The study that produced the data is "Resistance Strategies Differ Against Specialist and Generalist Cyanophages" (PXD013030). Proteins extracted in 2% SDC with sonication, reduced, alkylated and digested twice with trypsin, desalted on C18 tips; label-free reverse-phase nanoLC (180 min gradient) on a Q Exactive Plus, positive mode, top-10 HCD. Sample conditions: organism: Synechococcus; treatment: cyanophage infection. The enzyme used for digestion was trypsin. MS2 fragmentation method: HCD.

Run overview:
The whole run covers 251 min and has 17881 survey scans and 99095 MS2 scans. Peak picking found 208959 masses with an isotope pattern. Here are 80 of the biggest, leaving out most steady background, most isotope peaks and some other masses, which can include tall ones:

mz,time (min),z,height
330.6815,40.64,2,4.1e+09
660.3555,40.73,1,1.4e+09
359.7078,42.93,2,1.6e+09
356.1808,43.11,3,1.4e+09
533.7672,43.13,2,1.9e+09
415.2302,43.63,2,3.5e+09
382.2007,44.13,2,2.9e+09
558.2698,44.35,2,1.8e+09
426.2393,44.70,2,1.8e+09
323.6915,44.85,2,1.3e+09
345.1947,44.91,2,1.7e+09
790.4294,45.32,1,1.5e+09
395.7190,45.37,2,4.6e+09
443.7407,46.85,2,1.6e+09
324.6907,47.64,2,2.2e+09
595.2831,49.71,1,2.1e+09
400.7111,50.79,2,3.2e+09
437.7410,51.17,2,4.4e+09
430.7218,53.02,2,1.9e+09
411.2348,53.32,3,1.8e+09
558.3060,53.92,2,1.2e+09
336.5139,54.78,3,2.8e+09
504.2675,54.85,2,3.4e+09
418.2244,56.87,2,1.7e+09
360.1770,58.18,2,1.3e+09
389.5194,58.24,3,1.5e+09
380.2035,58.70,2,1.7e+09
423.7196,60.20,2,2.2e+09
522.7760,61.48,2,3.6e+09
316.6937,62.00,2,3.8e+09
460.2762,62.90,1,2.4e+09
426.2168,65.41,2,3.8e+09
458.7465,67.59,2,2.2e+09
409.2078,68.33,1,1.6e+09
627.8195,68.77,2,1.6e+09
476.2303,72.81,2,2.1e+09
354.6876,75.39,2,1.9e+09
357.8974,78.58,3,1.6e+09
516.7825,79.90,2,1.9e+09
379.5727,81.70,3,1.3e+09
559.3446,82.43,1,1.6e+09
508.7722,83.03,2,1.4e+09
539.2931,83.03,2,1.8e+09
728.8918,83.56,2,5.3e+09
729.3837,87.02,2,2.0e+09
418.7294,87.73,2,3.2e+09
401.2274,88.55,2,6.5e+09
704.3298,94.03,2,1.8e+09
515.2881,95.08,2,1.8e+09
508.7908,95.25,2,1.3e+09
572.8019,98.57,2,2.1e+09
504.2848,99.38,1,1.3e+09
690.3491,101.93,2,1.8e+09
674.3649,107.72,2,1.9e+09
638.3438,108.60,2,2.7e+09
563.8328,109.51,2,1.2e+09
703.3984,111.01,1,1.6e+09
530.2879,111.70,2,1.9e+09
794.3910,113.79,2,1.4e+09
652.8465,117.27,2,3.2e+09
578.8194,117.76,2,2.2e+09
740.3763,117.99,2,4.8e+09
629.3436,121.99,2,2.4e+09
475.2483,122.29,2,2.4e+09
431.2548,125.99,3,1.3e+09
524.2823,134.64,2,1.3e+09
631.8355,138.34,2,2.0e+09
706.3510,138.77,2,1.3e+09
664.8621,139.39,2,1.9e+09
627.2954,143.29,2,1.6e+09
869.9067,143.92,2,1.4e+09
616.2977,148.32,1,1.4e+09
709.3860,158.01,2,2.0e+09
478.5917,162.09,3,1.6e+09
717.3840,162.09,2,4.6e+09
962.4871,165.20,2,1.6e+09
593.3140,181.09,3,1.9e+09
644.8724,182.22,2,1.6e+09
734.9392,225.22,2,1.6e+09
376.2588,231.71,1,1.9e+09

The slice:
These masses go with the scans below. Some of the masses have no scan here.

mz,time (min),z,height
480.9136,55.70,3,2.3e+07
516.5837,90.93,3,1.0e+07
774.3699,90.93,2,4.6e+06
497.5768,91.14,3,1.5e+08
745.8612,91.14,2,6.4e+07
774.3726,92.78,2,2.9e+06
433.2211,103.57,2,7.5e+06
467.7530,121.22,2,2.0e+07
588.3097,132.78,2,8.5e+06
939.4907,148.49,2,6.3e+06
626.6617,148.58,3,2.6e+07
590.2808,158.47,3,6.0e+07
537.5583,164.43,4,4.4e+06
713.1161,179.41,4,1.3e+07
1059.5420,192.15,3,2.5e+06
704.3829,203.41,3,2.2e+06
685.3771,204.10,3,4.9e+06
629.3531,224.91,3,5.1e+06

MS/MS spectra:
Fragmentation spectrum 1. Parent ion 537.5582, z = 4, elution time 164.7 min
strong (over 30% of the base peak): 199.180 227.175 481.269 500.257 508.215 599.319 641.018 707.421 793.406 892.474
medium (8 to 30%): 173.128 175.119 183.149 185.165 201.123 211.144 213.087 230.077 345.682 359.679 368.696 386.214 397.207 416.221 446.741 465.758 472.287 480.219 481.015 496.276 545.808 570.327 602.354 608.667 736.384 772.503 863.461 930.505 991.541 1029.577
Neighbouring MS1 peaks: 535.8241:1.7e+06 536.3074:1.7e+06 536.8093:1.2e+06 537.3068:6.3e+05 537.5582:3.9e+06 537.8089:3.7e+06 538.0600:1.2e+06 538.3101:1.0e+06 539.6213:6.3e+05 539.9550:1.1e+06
Peak labels: 175.119 = y1 | 386.214 = y3 | 500.257 = y4 | 736.384 = y6 | 368.696 = y6++ | 793.406 = y7 | 397.207 = y7++ | 892.474 = y8 | 446.741 = y8++ | 991.541 = y9 | 496.276 = y9++ | 545.808 = y10++ | 602.354 = y11++ | 707.421 = y13++ | 570.327 = y16+++ | 608.667 = y17+++ | 641.018 = y18+++ | 481.015 = y18++++ | 227.175 = b2 | 416.221 = b8++ | 199.180 = a2 | 183.149 = internal LP-CO | 211.144 = internal LP | 213.087 = internal PD | 508.215 = internal PDASH | 481.269 = y18++++ 13C
Interpretation: LLPDASHPLLVVVGHVNPNR (confidence 0.99)

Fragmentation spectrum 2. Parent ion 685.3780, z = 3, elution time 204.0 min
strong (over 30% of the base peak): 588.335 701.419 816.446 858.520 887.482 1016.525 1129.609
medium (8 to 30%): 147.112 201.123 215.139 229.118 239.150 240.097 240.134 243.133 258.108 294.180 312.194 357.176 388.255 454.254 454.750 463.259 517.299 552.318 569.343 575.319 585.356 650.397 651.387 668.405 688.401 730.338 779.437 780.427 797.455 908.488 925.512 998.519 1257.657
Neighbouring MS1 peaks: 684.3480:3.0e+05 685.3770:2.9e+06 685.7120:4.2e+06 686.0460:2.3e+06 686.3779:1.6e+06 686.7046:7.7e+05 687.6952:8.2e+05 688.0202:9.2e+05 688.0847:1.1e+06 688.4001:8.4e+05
Peak labels: 147.112 = y1 | 388.255 = y3 | 517.299 = y4 | 588.335 = y5 | 701.419 = y6 | 816.446 = y7 | 887.482 = y8 | 1016.525 = y9 | 1129.609 = y10 | 1257.657 = y11 | 569.343 = b5 | 668.405 = b6 | 797.455 = b7 | 925.512 = b8 | 463.259 = b8++ | 998.519 = y9-H2O | 239.150 = b2-H2O | 240.134 = b2-NH3 | 552.318 = b5-NH3 | 650.397 = b6-H2O | 651.387 = b6-NH3 | 779.437 = b7-H2O | 780.427 = b7-NH3 | 908.488 = b8-NH3 | 454.254 = b8-H2O++ | 454.750 = b8-NH3++ | 575.319 = b10-H2O++ | 201.123 = internal VE-CO | 215.139 = internal LE-CO | 229.118 = internal VE | 240.097 = internal EQ-H2O | 243.133 = internal LE | 258.108 = internal EQ | 357.176 = internal QVE
Interpretation: QKLAQVEQLEADLAEQLK (confidence 0.99)

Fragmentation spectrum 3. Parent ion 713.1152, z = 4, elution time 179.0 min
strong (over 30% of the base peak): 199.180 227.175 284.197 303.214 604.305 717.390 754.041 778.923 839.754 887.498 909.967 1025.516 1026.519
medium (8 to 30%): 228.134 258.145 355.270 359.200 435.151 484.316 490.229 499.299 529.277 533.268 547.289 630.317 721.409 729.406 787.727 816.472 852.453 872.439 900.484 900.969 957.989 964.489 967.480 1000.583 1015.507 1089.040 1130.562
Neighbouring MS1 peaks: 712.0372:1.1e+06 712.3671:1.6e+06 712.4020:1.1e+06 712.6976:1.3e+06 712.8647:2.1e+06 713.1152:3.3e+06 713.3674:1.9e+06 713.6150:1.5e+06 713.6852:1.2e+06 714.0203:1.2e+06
Peak labels: none made
Interpretation: no peptide assigned

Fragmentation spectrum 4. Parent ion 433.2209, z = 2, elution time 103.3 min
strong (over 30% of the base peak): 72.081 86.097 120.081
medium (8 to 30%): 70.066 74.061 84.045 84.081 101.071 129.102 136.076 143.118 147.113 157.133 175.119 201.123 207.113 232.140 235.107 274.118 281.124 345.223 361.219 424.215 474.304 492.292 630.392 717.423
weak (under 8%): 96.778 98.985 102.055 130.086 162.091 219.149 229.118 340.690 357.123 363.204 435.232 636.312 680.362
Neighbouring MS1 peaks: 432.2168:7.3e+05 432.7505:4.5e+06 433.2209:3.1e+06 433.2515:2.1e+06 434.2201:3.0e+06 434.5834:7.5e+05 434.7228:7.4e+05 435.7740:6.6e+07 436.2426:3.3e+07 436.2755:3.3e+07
Peak labels: 175.119 = y1 | 232.140 = y2 | 345.223 = y3 | 492.292 = y4 | 357.123 = b4-NH3 | 101.071 = a1 | 424.215 = precursor-H2O++ | 84.045 = immonium Q-NH3 | 86.097 = immonium L/I | 120.081 = immonium F
Interpretation: QGGMFLGR (confidence 0.90)

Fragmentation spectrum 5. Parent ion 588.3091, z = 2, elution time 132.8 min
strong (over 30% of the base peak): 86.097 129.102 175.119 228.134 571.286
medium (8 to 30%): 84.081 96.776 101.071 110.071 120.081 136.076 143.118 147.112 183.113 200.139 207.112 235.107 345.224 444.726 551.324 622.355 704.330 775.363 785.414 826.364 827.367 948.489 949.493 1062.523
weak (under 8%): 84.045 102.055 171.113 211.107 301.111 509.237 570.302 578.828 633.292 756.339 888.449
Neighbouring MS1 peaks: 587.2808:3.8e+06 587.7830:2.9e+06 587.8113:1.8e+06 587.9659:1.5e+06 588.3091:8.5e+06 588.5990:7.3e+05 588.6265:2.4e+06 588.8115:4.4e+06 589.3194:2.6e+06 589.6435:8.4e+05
Peak labels: 147.112 = y1 | 622.355 = y6 | 785.414 = y7 | 948.489 = y8 | 1062.523 = y9 | 228.134 = b2 | 129.102 = y1-H2O | 211.107 = b2-NH3 | 200.139 = a2 | 143.118 = internal GL-CO | 171.113 = internal GL | 207.112 = internal YA-CO | 235.107 = internal YA | 84.081 = immonium K-NH3 | 86.097 = immonium L/I | 136.076 = immonium Y
Interpretation: INYYAGLYAK (confidence 0.99)

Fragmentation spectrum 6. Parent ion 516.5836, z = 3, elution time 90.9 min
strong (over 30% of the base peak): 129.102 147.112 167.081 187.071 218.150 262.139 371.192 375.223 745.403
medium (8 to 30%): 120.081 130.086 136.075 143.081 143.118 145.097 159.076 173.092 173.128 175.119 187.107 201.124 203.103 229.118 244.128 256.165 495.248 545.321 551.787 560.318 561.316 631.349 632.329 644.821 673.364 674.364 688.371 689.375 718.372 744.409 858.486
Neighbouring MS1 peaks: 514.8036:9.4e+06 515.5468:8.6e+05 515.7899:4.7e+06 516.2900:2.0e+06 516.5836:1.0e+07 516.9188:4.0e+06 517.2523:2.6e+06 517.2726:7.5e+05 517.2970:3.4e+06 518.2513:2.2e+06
Peak labels: 147.112 = y1 | 218.150 = y2 | 632.329 = y6 | 495.248 = y9++ | 551.787 = y10++ | 644.821 = y12++ | 129.102 = y1-H2O | 130.086 = y1-NH3 | 201.124 = y2-NH3
Interpretation: QMGELGDK(cam)VEADAK (confidence 0.30) / QMGELGD(cam)KVEADAK (confidence 0.10)
The site of the modification is ambiguous.

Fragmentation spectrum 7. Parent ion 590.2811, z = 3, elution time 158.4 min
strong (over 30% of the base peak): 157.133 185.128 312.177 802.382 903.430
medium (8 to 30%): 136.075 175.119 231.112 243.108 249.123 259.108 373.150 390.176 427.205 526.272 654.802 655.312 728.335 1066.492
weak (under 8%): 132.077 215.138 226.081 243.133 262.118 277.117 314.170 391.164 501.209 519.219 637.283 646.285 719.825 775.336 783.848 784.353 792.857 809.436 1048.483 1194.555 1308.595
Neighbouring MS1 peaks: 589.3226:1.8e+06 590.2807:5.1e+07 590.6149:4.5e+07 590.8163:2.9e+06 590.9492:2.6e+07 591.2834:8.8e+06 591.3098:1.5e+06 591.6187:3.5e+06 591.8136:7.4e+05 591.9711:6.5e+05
Peak labels: 175.119 = y1 | 312.177 = y2 | 427.205 = y3 | 526.272 = y4 | 655.312 = y5 | 802.382 = y6 | 903.430 = y7 | 1066.492 = y8 | 1194.555 = y9 | 1308.595 = y10 | 654.802 = y10++ | 728.335 = y11++ | 792.857 = y12++ | 185.128 = b2 | 314.170 = b3 | 1048.483 = y8-H2O | 646.285 = y10-NH3++ | 719.825 = y11-NH3++ | 783.848 = y12-H2O++ | 157.133 = a2 | 215.138 = internal LE-CO | 231.112 = internal TF-H2O | 243.108 = internal NQ | 243.133 = internal LE | 249.123 = internal TF | 259.108 = internal EF-H2O | 262.118 = internal FN | 277.117 = internal EF | 390.176 = internal FNQ | 519.219 = internal EFNQ | 136.075 = immonium Y | 784.353 = y12-H2O++ 13C
Interpretation: ALEFNQYTFEVDHR (confidence 0.99)

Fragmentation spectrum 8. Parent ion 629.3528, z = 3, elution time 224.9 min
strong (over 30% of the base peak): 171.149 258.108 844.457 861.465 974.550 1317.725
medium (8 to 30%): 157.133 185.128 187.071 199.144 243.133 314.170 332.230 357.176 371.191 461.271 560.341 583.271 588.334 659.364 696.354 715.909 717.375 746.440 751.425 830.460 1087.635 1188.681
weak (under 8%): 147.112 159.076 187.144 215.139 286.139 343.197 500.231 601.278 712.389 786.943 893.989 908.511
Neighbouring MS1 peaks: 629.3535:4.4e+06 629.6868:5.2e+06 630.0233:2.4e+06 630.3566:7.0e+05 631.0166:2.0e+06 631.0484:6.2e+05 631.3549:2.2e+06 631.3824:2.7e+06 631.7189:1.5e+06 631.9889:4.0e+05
Peak labels: 147.112 = y1 | 332.230 = y3 | 461.271 = y4 | 560.341 = y5 | 746.440 = y7 | 861.465 = y8 | 974.550 = y9 | 1087.635 = y10 | 1188.681 = y11 | 1317.725 = y12 | 659.364 = y12++ | 715.909 = y13++ | 751.425 = y14++ | 786.943 = y15++ | 844.457 = y16++ | 893.989 = y17++ | 199.144 = b2 | 314.170 = b3 | 171.149 = a2 | 157.133 = internal AI-CO | 159.076 = internal DA-CO | 185.128 = internal AI | 187.071 = internal DA | 187.144 = internal TI-CO | 215.139 = internal TI | 243.133 = internal IE | 258.108 = internal DAA | 286.139 = internal VDA | 357.176 = internal VDAA | 371.191 = internal DAAI
Interpretation: VVDAAIETIIDSVVEGKK (confidence 0.99)

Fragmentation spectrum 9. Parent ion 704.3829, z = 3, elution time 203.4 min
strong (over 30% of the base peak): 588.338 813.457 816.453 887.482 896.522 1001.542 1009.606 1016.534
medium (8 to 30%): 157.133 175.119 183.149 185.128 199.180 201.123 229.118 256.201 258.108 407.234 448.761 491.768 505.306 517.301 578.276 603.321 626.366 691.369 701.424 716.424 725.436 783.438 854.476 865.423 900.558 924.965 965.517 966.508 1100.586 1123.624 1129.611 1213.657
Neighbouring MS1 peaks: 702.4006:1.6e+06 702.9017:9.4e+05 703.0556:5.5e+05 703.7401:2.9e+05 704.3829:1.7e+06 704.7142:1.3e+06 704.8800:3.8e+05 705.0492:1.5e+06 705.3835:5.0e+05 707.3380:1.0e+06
Peak labels: 517.301 = y4 | 588.338 = y5 | 701.424 = y6 | 816.453 = y7 | 887.482 = y8 | 1016.534 = y9 | 1129.611 = y10 | 626.366 = b5 | 725.436 = b6 | 854.476 = b7 | 491.768 = b8++ | 965.517 = b8-NH3
Interpretation: (cam)-QKLAQVEQLEADLAEQLK (confidence 0.45) / QK(cam)LAQVEQLEADLAEQLK (confidence 0.25)
The site of the modification is ambiguous.

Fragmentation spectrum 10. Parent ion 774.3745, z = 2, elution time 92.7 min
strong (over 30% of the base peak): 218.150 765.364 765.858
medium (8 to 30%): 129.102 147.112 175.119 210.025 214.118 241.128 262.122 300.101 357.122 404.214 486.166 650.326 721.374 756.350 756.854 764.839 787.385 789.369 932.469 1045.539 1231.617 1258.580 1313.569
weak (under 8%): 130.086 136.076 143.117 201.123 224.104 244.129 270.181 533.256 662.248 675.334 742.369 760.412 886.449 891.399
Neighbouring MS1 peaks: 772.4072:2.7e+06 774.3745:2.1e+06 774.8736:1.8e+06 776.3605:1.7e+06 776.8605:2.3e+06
Peak labels: 147.112 = y1 | 218.150 = y2 | 404.214 = y4 | 533.256 = y5 | 760.412 = y7 | 932.469 = y9 | 1045.539 = y10 | 1231.617 = y12 | 129.102 = y1-H2O | 130.086 = y1-NH3 | 201.123 = y2-NH3 | 300.101 = b2-NH3 | 357.122 = b3-NH3 | 486.166 = b4-NH3 | 1313.569 = b12-NH3 | 765.364 = precursor-H2O++ | 765.858 = precursor-NH3++ | 244.129 = internal DK
Interpretation: QM(cam)GELGDKVEADAK (confidence 0.65)

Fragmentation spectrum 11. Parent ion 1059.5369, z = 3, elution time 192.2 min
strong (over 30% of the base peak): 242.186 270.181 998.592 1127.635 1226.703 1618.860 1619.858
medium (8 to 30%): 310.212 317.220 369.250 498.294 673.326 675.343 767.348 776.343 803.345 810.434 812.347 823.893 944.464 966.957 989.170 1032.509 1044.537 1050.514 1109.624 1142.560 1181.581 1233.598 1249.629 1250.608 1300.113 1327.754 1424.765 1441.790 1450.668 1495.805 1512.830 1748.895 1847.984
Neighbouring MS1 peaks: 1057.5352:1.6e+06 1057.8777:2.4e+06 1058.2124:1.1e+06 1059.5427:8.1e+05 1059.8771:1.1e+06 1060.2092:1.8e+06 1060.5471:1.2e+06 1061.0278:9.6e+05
Peak labels: 317.220 = y3 | 998.592 = y10 | 1127.635 = y11 | 1226.703 = y12 | 1327.754 = y13 | 1441.790 = y14 | 1512.830 = y15 | 1032.509 = b11 | 1450.668 = b15 | 1109.624 = y11-H2O | 1424.765 = y14-NH3 | 1495.805 = y15-NH3 | 310.212 = b3-H2O | 810.434 = b9-CH4SO | 270.181 = internal VAV
Interpretation: LTLPM(ox)SGTGSAAM(ox)EATLANTVEPGDTVLVAVK (confidence 0.90)

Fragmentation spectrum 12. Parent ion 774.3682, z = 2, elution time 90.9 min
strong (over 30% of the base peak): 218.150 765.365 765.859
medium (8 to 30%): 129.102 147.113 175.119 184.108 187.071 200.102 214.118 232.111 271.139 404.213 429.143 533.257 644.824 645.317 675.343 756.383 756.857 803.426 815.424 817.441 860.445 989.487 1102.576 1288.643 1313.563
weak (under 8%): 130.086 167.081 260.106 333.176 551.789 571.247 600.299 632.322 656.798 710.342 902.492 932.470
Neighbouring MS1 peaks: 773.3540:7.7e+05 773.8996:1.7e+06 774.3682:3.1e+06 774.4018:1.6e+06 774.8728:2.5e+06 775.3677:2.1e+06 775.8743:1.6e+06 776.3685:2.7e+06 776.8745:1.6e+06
Peak labels: 147.113 = y1 | 218.150 = y2 | 333.176 = y3 | 404.213 = y4 | 533.257 = y5 | 632.322 = y6 | 817.441 = y7 | 932.470 = y8 | 989.487 = y9 | 1102.576 = y10 | 551.789 = y10++ | 1288.643 = y12 | 644.824 = y12++ | 710.342 = y13++ | 260.106 = b2 | 129.102 = y1-H2O | 130.086 = y1-NH3 | 429.143 = b4-NH3 | 1313.563 = b12-NH3 | 656.798 = b12-H2O++ | 232.111 = a2 | 765.365 = precursor-H2O++ | 765.859 = precursor-NH3++ | 187.071 = internal GE
Interpretation: QMGELGDK(cam)VEADAK (confidence 0.75)

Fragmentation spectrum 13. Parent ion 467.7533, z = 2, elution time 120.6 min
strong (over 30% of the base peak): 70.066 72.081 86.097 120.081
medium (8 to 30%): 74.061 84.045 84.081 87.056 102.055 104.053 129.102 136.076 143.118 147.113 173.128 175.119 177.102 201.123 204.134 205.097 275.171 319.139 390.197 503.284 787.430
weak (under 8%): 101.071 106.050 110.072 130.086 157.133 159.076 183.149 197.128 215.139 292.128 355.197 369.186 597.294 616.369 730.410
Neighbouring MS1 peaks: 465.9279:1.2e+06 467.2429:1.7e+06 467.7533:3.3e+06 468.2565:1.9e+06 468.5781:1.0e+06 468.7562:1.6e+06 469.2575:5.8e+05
Peak labels: 147.113 = y1 | 204.134 = y2 | 275.171 = y3 | 390.197 = y4 | 503.284 = y5 | 616.369 = y6 | 730.410 = y7 | 787.430 = y8 | 205.097 = b2 | 319.139 = b3 | 129.102 = y1-H2O | 130.086 = y1-NH3 | 177.102 = a2 | 84.081 = immonium K-NH3 | 86.097 = immonium L/I | 87.056 = immonium N | 120.081 = immonium F
Interpretation: FGNLLDAGK (confidence 0.99)

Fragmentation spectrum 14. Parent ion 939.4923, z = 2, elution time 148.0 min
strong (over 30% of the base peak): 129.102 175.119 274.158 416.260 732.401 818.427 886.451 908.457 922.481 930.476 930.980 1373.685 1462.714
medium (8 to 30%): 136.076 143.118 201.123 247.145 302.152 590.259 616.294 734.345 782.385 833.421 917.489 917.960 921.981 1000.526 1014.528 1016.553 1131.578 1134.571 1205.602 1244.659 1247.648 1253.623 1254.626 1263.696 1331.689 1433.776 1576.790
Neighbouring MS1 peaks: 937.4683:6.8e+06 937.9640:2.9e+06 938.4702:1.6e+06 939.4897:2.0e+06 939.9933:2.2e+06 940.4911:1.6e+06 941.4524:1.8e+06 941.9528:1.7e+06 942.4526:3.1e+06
Peak labels: 175.119 = y1 | 416.260 = y3 | 732.401 = y12++ | 818.427 = y14++ | 1014.528 = b9 | 1462.714 = b13 | 782.385 = b7-H2O | 930.476 = precursor-H2O++ | 930.980 = precursor-NH3++ | 136.076 = immonium Y
Interpretation: LEGDRQTTLGYIDQLR (confidence 0.90)

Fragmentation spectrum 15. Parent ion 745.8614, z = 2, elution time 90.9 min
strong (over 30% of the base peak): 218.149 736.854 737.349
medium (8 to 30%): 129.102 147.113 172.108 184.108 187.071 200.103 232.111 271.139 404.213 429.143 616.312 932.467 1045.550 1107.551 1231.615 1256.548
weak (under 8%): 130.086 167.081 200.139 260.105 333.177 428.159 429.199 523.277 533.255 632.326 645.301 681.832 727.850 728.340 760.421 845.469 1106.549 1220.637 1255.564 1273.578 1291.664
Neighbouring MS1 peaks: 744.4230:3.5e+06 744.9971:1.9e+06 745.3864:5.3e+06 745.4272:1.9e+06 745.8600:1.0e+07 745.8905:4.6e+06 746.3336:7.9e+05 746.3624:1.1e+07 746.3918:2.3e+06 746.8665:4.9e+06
Peak labels: 147.113 = y1 | 218.149 = y2 | 333.177 = y3 | 404.213 = y4 | 533.255 = y5 | 632.326 = y6 | 760.421 = y7 | 932.467 = y9 | 1045.550 = y10 | 523.277 = y10++ | 1231.615 = y12 | 616.312 = y12++ | 681.832 = y13++ | 260.105 = b2 | 1273.578 = b12 | 129.102 = y1-H2O | 130.086 = y1-NH3 | 200.139 = y2-H2O | 428.159 = b4-H2O | 429.143 = b4-NH3 | 1255.564 = b12-H2O | 1256.548 = b12-NH3 | 232.111 = a2 | 736.854 = precursor-H2O++ | 737.349 = precursor-NH3++ | 187.071 = internal GE
Interpretation: QMGELGDKVEADAK (confidence 0.99)

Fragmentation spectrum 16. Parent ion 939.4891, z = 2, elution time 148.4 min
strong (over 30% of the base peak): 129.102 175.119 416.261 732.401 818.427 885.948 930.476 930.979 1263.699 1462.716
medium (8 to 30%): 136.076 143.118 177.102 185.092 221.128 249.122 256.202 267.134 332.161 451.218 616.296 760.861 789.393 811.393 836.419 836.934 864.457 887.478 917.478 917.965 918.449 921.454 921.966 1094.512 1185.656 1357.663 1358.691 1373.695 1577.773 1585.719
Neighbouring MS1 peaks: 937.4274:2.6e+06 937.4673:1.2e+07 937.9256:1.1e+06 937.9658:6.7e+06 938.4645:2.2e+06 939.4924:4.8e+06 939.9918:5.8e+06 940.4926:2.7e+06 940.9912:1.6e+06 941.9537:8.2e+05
The same precursor as scan 14 and at about the same time. Recurring here: scan 14's b13, y1, y3, y12++ and y14++.
Peak labels: 175.119 = y1 | 416.261 = y3 | 864.457 = y7 | 732.401 = y12++ | 818.427 = y14++ | 451.218 = b8++ | 1462.716 = b13 | 930.476 = precursor-H2O++ | 930.979 = precursor-NH3++ | 136.076 = immonium Y
Interpretation: LEGDRQTTLGYIDQLR (confidence 0.90)

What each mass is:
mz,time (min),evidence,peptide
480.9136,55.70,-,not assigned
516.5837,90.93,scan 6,QMGELGDK(cam)VEADAK (only a guess)
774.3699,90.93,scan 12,QMGELGDK(cam)VEADAK (uncertain)
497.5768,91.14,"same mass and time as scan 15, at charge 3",QMGELGDKVEADAK
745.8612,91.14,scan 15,QMGELGDKVEADAK
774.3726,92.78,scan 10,QM(cam)GELGDKVEADAK (uncertain)
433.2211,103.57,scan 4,QGGMFLGR
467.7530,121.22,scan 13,FGNLLDAGK
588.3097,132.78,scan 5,INYYAGLYAK
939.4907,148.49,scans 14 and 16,LEGDRQTTLGYIDQLR
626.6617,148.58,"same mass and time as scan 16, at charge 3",LEGDRQTTLGYIDQLR
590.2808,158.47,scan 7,ALEFNQYTFEVDHR
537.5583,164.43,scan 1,LLPDASHPLLVVVGHVNPNR
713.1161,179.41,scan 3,not assigned
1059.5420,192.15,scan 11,LTLPM(ox)SGTGSAAM(ox)EATLANTVEPGDTVLVAVK
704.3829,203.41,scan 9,(cam)-QKLAQVEQLEADLAEQLK (only a guess)
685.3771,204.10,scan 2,QKLAQVEQLEADLAEQLK
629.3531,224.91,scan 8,VVDAAIETIIDSVVEGKK